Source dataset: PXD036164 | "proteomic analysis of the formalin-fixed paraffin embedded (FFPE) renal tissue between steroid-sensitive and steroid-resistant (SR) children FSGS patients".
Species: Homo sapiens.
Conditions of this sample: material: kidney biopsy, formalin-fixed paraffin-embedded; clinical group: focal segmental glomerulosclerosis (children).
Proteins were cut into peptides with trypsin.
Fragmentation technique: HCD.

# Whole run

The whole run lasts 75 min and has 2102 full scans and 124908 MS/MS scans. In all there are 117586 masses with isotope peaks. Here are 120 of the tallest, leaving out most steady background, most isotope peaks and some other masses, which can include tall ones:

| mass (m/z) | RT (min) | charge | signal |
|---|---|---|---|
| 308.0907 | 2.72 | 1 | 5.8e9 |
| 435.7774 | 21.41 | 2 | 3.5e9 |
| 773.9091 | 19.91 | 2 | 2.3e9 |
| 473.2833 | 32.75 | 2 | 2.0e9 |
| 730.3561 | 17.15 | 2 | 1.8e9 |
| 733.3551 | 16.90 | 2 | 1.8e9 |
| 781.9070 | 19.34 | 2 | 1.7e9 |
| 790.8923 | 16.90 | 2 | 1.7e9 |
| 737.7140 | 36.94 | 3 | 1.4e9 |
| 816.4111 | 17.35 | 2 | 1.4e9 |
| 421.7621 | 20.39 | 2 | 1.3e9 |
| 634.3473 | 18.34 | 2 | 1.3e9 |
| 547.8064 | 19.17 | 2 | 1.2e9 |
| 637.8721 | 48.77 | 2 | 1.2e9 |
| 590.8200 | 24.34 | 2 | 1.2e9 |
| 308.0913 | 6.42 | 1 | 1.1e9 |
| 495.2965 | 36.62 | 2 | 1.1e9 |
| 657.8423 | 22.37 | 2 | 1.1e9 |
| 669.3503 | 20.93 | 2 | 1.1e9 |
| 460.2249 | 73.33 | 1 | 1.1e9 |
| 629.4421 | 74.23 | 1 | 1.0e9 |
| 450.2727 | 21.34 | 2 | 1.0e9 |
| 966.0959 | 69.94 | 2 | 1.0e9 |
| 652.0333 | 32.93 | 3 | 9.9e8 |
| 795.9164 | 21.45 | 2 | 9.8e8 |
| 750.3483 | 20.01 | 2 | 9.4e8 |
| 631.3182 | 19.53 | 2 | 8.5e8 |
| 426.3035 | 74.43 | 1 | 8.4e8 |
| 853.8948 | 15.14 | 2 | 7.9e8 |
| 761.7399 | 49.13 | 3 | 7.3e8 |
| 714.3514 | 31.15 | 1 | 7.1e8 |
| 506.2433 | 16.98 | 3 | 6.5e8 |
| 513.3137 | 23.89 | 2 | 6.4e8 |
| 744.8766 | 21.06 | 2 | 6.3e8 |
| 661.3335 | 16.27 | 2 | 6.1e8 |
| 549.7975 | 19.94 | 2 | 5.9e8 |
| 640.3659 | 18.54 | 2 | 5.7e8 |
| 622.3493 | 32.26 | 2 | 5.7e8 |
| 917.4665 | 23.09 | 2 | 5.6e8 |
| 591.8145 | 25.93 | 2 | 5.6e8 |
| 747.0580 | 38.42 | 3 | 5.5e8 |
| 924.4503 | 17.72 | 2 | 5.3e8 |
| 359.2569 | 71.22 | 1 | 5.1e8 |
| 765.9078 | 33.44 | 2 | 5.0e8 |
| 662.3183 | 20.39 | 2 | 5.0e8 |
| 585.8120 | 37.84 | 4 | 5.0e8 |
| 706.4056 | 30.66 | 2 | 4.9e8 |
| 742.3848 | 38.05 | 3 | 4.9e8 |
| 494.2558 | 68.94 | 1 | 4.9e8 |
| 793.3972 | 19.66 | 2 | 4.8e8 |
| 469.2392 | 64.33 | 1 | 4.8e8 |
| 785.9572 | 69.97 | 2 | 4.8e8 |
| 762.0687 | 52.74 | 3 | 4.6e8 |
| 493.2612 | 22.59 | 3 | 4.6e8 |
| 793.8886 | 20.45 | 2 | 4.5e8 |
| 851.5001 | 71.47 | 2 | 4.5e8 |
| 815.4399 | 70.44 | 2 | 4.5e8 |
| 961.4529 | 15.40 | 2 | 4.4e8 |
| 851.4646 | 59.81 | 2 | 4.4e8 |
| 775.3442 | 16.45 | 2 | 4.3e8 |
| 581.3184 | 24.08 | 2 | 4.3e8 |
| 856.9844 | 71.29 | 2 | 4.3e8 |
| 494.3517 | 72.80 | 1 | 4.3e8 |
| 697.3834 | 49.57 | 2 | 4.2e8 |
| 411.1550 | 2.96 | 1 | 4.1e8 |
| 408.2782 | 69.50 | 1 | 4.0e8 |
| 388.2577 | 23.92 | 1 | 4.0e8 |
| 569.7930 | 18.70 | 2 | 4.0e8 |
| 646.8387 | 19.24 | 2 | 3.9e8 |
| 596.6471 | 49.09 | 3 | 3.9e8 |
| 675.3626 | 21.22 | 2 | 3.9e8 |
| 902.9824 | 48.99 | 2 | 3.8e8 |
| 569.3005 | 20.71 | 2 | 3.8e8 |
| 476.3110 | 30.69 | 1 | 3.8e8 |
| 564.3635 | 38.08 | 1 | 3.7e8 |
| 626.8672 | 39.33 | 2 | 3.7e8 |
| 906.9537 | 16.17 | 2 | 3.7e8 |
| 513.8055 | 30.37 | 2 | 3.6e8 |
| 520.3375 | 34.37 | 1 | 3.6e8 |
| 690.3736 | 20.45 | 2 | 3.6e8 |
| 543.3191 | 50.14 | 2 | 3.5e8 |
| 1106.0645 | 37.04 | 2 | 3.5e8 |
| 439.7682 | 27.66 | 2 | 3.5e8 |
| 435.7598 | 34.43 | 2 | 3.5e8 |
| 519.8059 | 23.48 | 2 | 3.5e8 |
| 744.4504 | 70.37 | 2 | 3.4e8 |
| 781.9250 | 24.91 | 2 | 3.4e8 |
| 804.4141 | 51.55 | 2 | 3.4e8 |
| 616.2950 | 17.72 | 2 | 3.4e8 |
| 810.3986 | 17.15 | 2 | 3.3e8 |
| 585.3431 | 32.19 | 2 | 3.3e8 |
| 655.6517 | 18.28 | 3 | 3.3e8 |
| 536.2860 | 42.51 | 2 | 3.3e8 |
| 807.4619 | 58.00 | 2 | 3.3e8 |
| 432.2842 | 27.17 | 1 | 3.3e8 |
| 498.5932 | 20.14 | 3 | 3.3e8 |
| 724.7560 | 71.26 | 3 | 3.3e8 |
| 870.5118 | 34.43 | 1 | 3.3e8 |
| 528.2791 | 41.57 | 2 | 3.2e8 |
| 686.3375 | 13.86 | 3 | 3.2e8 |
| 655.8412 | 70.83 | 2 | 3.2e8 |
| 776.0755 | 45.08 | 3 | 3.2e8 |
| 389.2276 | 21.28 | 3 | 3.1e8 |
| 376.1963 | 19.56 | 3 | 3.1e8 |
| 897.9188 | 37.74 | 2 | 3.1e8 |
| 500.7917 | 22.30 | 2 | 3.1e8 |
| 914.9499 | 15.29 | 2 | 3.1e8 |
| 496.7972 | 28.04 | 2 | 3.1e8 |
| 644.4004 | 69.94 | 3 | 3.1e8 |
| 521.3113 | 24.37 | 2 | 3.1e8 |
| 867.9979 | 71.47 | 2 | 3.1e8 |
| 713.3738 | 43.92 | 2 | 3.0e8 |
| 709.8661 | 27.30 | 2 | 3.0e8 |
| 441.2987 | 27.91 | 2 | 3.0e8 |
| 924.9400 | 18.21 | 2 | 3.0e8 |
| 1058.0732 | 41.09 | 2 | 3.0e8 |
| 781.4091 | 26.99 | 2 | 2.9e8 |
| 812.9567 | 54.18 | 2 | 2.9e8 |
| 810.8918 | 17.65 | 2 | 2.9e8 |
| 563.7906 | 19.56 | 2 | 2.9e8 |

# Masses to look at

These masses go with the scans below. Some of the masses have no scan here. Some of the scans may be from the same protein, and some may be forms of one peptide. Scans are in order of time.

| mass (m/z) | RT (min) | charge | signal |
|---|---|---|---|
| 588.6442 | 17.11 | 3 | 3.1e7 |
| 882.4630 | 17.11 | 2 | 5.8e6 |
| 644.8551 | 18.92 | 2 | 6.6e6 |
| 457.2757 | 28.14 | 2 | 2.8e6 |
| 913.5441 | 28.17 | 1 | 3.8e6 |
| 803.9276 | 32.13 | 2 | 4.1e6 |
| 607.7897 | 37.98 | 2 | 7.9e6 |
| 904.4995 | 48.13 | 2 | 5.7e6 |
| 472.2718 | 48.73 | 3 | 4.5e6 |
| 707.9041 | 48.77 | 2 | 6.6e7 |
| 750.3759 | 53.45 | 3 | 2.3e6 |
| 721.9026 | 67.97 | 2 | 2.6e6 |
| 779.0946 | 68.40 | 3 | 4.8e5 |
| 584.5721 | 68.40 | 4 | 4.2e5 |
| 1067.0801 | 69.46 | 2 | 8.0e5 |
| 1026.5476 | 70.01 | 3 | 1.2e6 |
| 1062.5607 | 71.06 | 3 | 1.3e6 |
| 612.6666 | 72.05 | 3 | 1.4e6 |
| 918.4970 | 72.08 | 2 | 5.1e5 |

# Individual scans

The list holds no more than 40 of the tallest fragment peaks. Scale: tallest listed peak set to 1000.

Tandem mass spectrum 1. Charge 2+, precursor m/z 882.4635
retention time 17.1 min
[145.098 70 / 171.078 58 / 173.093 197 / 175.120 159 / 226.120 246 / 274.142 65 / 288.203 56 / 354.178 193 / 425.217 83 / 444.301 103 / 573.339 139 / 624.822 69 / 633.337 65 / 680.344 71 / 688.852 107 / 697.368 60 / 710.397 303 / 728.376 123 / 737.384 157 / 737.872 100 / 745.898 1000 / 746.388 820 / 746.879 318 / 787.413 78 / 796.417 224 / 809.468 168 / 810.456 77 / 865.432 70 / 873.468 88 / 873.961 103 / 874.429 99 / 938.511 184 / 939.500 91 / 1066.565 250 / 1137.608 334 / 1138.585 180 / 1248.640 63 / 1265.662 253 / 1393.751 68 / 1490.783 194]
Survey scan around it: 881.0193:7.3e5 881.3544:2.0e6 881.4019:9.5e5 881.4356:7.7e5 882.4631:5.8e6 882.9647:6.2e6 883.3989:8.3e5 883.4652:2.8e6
Fragment ions:
y1 +R	175.12
y2 +L	288.20
y4 +EK(+27.99)	573.34
y5 +H	710.40
y6 +V	809.47
y7 +E	938.51
y8 +Q	1066.57
y9 +A	1137.61
y10 +Q	1265.66
y10^2	633.34
y11^2 +Q	697.37
y12 +P	1490.78
y12^2	745.90
y13^2 +T	796.42
b2 +TA	173.09
b3 +T	274.14
y10-NH3	1248.64
y10-NH3^2	624.82
y11-NH3^2	688.85
y12-NH3^2	737.38
y13-H2O^2	787.41
b7-H2O	680.34
a2	145.10
PQ internal	226.12
PQQ internal	354.18
PQQA internal	425.22
Putative IDs:
1. TATPQQAQEVHEK(+27.99)LR, fairly high, 90%

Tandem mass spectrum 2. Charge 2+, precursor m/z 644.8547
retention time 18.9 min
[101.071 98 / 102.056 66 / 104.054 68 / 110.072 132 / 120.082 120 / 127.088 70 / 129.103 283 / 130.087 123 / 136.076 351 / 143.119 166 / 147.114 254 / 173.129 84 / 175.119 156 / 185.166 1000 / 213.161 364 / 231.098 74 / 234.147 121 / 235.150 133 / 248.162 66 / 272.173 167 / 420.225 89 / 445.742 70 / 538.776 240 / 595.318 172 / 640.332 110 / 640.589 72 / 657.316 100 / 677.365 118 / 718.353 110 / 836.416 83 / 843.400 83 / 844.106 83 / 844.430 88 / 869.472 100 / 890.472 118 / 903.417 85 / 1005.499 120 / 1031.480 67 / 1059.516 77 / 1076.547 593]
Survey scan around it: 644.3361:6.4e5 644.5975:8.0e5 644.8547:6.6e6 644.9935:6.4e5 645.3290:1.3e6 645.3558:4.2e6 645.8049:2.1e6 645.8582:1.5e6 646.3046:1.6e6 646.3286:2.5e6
Fragment ions:
y1 +K	147.11
y2 +S	234.15
y3 +W	420.23
y5 +K(+14.02)D	677.37
y7 +NV	890.47
y7^2	445.74
y8 +D	1005.50
y9 +A	1076.55
y9^2	538.78
y10^2 +I	595.32
b2 +VI	213.16
b8	869.47
y1-H2O	129.10
y1-NH3	130.09
y9-NH3	1059.52
a2	185.17
Putative IDs:
1. VIADNVK(+14.02)DWSK, medium, 70%
2. VIADNVKD(+14.02)WSK, very low, 20%
Same sequence; the site is what is uncertain.

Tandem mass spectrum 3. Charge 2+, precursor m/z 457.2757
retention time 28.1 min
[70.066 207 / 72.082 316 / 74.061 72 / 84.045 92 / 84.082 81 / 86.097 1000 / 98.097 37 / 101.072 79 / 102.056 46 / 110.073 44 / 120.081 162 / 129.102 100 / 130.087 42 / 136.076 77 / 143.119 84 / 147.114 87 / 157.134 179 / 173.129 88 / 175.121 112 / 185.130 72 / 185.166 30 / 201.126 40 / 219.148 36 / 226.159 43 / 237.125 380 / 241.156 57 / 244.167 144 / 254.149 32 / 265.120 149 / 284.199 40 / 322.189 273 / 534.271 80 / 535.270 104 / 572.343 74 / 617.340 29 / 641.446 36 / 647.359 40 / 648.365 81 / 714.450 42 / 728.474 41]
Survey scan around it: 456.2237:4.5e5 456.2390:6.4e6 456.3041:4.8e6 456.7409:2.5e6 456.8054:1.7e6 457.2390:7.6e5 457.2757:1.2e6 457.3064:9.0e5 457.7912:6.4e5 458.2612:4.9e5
Fragment ions:
y1 +K	147.11
y2 +P	244.17
y1-H2O	129.10
y1-NH3	130.09
a1	101.07
immonium P	70.07
immonium V	72.08
immonium E-H2O	84.05
immonium K-NH3	84.08
immonium L/I	86.10
immonium E	102.06
Putative IDs:
1. QVSEILPK, fairly high, 90%

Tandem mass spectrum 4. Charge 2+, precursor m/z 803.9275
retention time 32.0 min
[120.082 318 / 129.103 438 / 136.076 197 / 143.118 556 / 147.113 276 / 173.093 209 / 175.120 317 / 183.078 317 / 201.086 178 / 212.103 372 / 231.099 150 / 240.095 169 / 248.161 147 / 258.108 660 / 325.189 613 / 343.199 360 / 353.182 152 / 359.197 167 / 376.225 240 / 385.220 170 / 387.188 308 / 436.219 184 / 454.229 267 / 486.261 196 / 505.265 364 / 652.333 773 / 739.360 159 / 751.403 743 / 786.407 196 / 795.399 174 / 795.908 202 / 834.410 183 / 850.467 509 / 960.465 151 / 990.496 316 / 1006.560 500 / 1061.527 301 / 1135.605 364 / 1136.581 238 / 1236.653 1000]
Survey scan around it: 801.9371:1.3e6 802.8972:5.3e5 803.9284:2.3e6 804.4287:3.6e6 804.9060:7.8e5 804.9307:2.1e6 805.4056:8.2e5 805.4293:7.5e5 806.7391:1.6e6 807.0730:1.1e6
Fragment ions:
y1 +K	147.11
y2 +T	248.16
y3 +Q	376.23
y4 +E	505.27
y5 +F	652.33
y6 +V	751.40
y7 +V	850.47
y8 +K(+27.99)	1006.56
y9 +E	1135.61
y10 +T	1236.65
b2 +EA	201.09
b3 +G	258.11
y1-H2O	129.10
y3-NH3	359.20
b2-H2O	183.08
b3-H2O	240.10
b4-H2O	353.18
b5-H2O	454.23
b7-H2O	739.36
a2	173.09
parent-NH3^2	795.40
TE internal	231.10
AGIT internal	343.20
TEK(+27.99) internal	387.19
TEK(+27.99)V internal	486.26
immonium F	120.08
parent-NH3^2 iso1	795.91
Putative IDs:
1. EAGITEK(+27.99)VVFEQTK, fairly high, 90%

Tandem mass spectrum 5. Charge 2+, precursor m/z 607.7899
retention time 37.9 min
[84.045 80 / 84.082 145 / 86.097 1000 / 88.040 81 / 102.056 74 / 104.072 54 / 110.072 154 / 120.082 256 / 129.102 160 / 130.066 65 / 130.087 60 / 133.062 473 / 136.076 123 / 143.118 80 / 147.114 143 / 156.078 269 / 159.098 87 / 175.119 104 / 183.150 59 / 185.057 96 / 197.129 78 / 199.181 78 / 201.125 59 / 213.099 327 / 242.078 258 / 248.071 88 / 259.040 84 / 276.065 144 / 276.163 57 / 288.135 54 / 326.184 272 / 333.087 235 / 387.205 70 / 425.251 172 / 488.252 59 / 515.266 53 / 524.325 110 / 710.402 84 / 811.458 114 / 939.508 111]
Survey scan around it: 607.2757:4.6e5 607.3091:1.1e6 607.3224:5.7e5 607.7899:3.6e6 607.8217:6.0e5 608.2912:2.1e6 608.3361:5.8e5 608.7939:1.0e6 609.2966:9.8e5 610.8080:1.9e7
Fragment ions:
y1 +H	156.08
y2 +G	213.10
y3 +L	326.18
y4 +V	425.25
y5 +V	524.33
y6 +W	710.40
y7 +T	811.46
y9 +GA	939.51
b2 +DC(+57.02)	276.07
b3 +G	333.09
a1	88.04
a2	248.07
TW internal	288.14
TWV internal	387.21
immonium L/I	86.10
immonium H	110.07
Putative IDs:
1. DC(+57.02)GATWVVLGH, high, 99%

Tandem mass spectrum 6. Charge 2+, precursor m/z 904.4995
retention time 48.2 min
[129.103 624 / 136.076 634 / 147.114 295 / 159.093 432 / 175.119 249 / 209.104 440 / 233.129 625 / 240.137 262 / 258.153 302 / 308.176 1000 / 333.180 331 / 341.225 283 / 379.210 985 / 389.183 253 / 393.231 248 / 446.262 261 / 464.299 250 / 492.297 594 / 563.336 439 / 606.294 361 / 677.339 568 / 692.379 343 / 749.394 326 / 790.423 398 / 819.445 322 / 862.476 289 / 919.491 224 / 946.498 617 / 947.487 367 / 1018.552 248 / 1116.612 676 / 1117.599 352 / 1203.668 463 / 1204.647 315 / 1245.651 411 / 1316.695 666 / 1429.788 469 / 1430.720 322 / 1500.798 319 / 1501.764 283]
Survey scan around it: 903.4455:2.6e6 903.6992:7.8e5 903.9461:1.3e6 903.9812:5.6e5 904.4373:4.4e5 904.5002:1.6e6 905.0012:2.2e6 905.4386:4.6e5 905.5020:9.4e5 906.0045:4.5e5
Fragment ions:
y1 +K	147.11
y3 +GE	333.18
y4 +I	446.26
y5 +C(+57.02)	606.29
y6 +A	677.34
y7 +I	790.42
y9 +GV	946.50
y11 +GL	1116.61
y12 +E	1245.65
y13 +A	1316.70
y14 +L	1429.79
y15 +A	1500.80
y16^2 +H	819.45
b3 +VAH	308.18
b4 +A	379.21
b5 +L	492.30
b6 +A	563.34
b7 +E	692.38
b8 +G	749.39
b9 +L	862.48
b10 +G	919.49
b11 +V	1018.55
y1-H2O	129.10
a5	464.30
AH internal	209.10
Putative IDs:
1. VAHALAEGLGVIAC(+57.02)IGEK, high, 99%

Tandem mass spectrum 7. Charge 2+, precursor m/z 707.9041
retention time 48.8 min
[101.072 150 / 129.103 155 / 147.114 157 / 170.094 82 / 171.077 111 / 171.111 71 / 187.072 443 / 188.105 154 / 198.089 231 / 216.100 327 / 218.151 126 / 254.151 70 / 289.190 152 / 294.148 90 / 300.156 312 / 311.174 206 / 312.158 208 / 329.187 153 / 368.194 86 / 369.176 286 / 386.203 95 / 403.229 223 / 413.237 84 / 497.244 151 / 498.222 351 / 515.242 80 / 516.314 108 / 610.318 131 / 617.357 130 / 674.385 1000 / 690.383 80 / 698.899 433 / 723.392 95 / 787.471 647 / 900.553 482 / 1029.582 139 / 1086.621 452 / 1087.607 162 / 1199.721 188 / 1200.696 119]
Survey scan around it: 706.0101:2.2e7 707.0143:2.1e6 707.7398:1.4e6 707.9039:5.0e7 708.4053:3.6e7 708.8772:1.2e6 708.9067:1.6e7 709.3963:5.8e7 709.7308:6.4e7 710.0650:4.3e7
Fragment ions:
y1 +K	147.11
y2 +A	218.15
y3 +A	289.19
y4 +N	403.23
y5 +L	516.31
y6 +T	617.36
y7 +G	674.39
y8 +I	787.47
y9 +L	900.55
y10 +E	1029.58
y11 +G	1086.62
y12 +L	1199.72
b2 +QS	216.10
b3 +L	329.19
b4 +G	386.20
b5 +E	515.24
y1-H2O	129.10
b2-H2O	198.09
b3-H2O	311.17
b3-NH3	312.16
b4-H2O	368.19
b4-NH3	369.18
b5-H2O	497.24
b5-NH3	498.22
b6-H2O	610.32
b7-H2O	723.39
a1	101.07
a2	188.11
parent-H2O^2	698.90
GE internal	187.07
LGE internal	300.16
LGEL internal	413.24
Putative IDs:
1. QSLGELIGTLNAAK, high, 99%

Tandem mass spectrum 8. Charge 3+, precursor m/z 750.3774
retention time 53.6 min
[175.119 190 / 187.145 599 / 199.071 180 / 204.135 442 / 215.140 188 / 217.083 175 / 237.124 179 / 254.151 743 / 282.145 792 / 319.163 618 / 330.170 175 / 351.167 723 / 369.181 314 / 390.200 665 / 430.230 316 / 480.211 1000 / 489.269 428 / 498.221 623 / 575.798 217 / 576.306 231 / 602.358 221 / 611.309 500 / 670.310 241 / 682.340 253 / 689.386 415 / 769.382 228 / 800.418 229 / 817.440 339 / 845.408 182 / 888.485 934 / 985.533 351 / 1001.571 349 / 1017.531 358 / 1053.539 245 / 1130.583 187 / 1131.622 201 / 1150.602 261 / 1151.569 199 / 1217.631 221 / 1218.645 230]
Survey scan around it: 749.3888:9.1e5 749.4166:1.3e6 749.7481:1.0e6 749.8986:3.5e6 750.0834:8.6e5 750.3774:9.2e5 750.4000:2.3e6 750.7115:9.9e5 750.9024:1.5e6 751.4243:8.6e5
Fragment ions:
y1 +R	175.12
y9	1053.54
y10 +P	1150.60
y10^2	575.80
y11^2 +A	611.31
b2 +(+57.02)-VP	254.15
b6	670.31
b7 +V	769.38
Putative IDs:
1. (+57.02)-VPADTEVVC(+57.02)APPTAYIDFAR, very low, 35%
2. other, medium, 65%

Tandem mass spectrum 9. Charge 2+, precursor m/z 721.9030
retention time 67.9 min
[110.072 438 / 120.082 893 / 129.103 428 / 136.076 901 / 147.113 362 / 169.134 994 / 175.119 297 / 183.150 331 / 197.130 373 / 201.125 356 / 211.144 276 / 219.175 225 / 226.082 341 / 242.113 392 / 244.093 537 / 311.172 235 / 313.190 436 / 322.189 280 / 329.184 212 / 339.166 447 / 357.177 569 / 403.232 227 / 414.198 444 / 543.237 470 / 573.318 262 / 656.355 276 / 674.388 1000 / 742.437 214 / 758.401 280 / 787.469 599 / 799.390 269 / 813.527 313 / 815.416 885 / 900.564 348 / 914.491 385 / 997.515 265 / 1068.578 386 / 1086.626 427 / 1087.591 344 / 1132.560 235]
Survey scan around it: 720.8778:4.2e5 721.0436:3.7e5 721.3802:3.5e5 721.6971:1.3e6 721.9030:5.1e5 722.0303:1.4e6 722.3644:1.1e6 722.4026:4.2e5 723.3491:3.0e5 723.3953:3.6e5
Relative to scan 7, this peptide measures about 28.00 Da heavier. Recurring here: that scan's y1, y4, y7, y8, y9 and y11. Moved by the same mass: scan 7's b2 to 244.09, b3 to 357.18, b4 to 414.20, b5 to 543.24.
Fragment ions:
y1 +K	147.11
y4 +NAA	403.23
y7 +GTL	674.39
y8 +I	787.47
y9 +L	900.56
y11 +GE	1086.63
b2 +(+27.99)-QS	244.09
b3 +L	357.18
b4 +G	414.20
b5 +E	543.24
y1-H2O	129.10
y2-NH3	201.13
b2-H2O	226.08
b3-H2O	339.17
a3	329.18
Putative IDs:
1. (+27.99)-QSLGELIGTLNAAK, fairly high, 90%

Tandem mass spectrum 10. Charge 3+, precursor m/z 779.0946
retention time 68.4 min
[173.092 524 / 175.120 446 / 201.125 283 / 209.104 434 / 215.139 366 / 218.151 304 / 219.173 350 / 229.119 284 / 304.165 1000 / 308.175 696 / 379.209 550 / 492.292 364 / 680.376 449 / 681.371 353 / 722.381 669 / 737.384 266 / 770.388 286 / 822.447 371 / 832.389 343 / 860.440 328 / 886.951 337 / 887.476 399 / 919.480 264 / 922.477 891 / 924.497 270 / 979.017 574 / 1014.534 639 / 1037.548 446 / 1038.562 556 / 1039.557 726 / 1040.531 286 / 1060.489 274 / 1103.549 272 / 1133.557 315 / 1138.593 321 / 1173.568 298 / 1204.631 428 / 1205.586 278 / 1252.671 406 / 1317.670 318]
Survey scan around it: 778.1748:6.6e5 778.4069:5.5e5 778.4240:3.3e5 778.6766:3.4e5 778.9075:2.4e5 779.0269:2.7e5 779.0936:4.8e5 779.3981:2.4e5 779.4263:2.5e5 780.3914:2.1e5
Relative to scan 6, the neutral mass is about 527.28 Da heavier. The peaks in common include scan 6's b3, b4, b5 and b10. Moved by the same mass: scan 6's y3 to 860.44 (y7 here), y5 to 1133.56 (y9 here).
Fragment ions:
y1 +R	175.12
y2 +E	304.17
y7	860.44
y9 +C(+57.02)I	1133.56
y11 +IA	1317.67
y13^2 +GV	737.38
y15^2 +GL	822.45
y16^2 +E	886.95
y17^2 +A	922.48
y18^2 +L	979.02
y19^2 +A	1014.53
y20^3 +H	722.38
b3 +VAH	308.18
b4 +A	379.21
b5 +L	492.29
b10	919.48
AH internal	209.10
LD internal	229.12
Putative IDs:
1. VAHALAEGLGVIAC(+57.02)IGEK(+14.02)LDER, low, 55%
2. VAHALAEGLGVIAC(+57.02)IGE(+14.02)KLDER, very low, 20%
3. VAHALAEGLGVIAC(+57.02)IGEKLD(+14.02)ER, very low, 15%
Same sequence; the site is what is uncertain.

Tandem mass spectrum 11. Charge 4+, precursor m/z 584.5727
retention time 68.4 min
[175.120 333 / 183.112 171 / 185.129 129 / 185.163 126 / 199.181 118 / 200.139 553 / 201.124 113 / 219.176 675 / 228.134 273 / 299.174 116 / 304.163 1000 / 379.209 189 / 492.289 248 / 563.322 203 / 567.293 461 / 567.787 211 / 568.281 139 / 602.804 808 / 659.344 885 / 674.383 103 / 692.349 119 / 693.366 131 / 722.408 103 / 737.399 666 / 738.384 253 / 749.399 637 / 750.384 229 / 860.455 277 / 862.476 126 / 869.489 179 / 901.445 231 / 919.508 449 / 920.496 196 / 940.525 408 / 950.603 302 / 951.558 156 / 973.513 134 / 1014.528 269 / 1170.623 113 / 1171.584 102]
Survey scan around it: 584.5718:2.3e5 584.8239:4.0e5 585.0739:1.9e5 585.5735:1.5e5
Relative to scan 6, the neutral mass is about 527.28 Da heavier. The peaks in common include scan 6's b4, b5, b8, b9 and b10. Shifted by that mass: that scan's y1 to 674.38 (y5 here), y3 to 860.46 (y7 here).
Fragment ions:
y1 +R	175.12
y2 +E	304.16
y5 +K(+14.02)LD	674.38
y7 +GE	860.46
y8 +I	973.51
y9^2 +C(+57.02)	567.29
y10^2 +A	602.80
y11^2 +I	659.34
y13^2 +GV	737.40
y19^2	1014.53
b4	379.21
b5 +L	492.29
b6 +A	563.32
b8 +EG	749.40
b9 +L	862.48
b10 +G	919.51
AL internal	185.13
GLG internal	228.13
Putative IDs:
1. VAHALAEGLGVIAC(+57.02)IGEK(+14.02)LDER, medium, 65%
2. VAHALAEGLGVIAC(+57.02)IGEKLD(+14.02)ER, very low, 20%
3. other, very low, 15%
Same sequence; the site is what is uncertain.

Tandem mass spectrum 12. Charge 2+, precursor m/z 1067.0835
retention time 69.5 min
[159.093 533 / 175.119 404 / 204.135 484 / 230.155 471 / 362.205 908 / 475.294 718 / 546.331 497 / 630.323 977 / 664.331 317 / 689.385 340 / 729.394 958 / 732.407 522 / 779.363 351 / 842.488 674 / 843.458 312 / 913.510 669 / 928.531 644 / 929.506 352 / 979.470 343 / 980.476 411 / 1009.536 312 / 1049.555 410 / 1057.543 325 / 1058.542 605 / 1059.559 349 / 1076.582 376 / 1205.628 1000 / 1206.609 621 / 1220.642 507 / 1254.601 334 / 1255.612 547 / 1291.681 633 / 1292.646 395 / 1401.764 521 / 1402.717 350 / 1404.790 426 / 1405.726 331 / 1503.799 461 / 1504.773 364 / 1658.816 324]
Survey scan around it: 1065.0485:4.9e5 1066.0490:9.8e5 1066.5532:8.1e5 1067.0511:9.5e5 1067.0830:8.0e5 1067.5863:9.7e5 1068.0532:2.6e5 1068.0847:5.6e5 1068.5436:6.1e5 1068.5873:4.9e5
Fragment ions: -
Putative IDs: unidentified

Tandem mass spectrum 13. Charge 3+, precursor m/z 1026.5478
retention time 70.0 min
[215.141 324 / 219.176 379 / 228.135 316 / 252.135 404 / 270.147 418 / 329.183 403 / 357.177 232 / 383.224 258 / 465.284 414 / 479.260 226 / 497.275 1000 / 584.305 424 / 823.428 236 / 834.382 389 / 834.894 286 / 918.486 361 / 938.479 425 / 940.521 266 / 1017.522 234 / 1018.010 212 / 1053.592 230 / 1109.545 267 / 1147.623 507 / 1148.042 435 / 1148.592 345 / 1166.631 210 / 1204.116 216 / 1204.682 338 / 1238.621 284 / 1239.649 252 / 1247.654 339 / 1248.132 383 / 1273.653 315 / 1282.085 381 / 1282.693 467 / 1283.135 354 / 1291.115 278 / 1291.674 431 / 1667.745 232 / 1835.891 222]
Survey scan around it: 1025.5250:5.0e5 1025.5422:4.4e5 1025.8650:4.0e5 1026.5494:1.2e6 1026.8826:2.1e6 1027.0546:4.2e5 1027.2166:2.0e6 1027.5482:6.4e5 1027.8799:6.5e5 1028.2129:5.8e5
Fragment ions: -
Putative IDs: unknown

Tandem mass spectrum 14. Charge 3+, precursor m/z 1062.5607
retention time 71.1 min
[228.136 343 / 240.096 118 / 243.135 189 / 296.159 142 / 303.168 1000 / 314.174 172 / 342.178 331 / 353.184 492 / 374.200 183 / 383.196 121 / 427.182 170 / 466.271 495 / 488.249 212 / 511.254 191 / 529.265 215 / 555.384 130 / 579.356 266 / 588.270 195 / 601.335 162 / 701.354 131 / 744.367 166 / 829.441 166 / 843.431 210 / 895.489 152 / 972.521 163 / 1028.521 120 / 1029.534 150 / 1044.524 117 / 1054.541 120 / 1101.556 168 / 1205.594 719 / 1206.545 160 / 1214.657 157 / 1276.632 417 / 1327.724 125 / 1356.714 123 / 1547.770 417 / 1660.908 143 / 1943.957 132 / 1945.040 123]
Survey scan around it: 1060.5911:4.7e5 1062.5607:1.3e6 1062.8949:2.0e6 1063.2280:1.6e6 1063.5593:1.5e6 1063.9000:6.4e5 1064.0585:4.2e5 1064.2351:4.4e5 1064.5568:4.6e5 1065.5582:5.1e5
Fragment ions:
y2 +K(+27.99)Q	303.17
y3 +A	374.20
y4 +N	488.25
y5 +I	601.34
y7 +DI	829.44
b2 +EL	243.14
b3 +A	314.17
b5 +SQ	529.27
y23-NH3^2	1214.66
b3-H2O	296.16
b4-H2O	383.20
b5-H2O	511.25
NAK(+27.99) internal	342.18
PDVD internal	427.18
PEFVD internal	588.27
PEFVDI internal	701.35
Putative IDs:
1. ELASQPDVDGFLVGGASLKPEFVDIINAK(+27.99)Q, low, 40%
2. other, low, 60%

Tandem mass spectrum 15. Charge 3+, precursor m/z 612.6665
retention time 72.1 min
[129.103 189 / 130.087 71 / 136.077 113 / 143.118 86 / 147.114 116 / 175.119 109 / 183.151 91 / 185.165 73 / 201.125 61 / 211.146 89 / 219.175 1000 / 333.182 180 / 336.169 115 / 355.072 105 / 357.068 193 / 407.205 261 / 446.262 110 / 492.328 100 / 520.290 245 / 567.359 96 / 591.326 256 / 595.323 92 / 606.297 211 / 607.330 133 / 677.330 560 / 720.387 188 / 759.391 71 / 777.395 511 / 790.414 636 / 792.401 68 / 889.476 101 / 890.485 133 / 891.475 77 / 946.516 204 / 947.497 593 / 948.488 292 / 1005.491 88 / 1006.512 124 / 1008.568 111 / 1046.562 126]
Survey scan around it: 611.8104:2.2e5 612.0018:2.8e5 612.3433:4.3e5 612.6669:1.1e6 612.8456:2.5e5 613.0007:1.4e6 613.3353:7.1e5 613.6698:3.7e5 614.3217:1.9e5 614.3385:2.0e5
Relative to scan 6, the neutral mass is about 27.99 Da heavier. The peaks in common include scan 6's y1, y3, y4, y5, y6, y7 and y9. Shifted by that mass: scan 6's b3 to 336.17, b4 to 407.21, b5 to 520.29, b6 to 591.33, b8 to 777.40.
Fragment ions:
y1 +K	147.11
y3 +GE	333.18
y4 +I	446.26
y5 +C(+57.02)	606.30
y6 +A	677.33
y7 +I	790.41
y8 +V	889.48
y9 +G	946.52
b3 +(+27.99)-VAH	336.17
b4 +A	407.21
b5 +L	520.29
b6 +A	591.33
b8 +EG	777.40
b9 +L	890.49
b10 +G	947.50
b11 +V	1046.56
y1-H2O	129.10
y1-NH3	130.09
b8-H2O	759.39
Putative IDs:
1. (+27.99)-VAHALAEGLGVIAC(+57.02)IGEK, fairly high, 85%
2. other, very low, 15%

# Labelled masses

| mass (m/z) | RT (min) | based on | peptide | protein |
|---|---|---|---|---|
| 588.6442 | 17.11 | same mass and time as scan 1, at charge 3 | TATPQQAQEVHEK(+27.99)LR | TPI1 |
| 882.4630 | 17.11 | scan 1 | TATPQQAQEVHEK(+27.99)LR | TPI1 |
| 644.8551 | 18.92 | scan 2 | VIADNVK(+14.02)DWSK (site uncertain) | TPI1 |
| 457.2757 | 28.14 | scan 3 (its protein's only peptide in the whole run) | QVSEILPK | LCOR (rests on one peptide) |
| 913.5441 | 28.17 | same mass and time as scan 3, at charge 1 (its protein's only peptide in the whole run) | QVSEILPK | LCOR (rests on one peptide) |
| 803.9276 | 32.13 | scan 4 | EAGITEK(+27.99)VVFEQTK | TPI1 |
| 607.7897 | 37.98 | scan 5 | DC(+57.02)GATWVVLGH | TPI1 |
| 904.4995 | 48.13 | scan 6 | VAHALAEGLGVIAC(+57.02)IGEK | TPI1 |
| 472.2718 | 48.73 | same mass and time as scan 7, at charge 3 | QSLGELIGTLNAAK | TPI1 |
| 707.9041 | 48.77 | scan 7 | QSLGELIGTLNAAK | TPI1 |
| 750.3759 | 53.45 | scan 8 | (+57.02)-VPADTEVVC(+57.02)APPTAYIDFAR (only a guess) | TPI1, if the peptide is right |
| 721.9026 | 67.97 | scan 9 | (+27.99)-QSLGELIGTLNAAK | TPI1 |
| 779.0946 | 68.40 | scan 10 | VAHALAEGLGVIAC(+57.02)IGEK(+14.02)LDER (site uncertain) | TPI1 |
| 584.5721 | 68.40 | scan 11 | VAHALAEGLGVIAC(+57.02)IGEK(+14.02)LDER (site uncertain) | TPI1 |
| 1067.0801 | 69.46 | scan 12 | unassigned | - |
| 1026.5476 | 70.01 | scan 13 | unassigned | - |
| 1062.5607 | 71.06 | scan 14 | ELASQPDVDGFLVGGASLKPEFVDIINAK(+27.99)Q (only a guess) | TPI1, if the peptide is right |
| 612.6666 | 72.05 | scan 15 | (+27.99)-VAHALAEGLGVIAC(+57.02)IGEK | TPI1 |
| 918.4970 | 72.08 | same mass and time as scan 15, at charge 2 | (+27.99)-VAHALAEGLGVIAC(+57.02)IGEK | TPI1 |

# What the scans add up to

- Scans 1, 2, 4, 5, 6, 7, 9, 10, 11 and 15: 7 peptides of Triosephosphate isomerase (TPI1, P60174). These scans cover residues 20-33, 86-96, 114-160 and 176-190 of its 249 residues. Scans 8 and 14 may belong here too.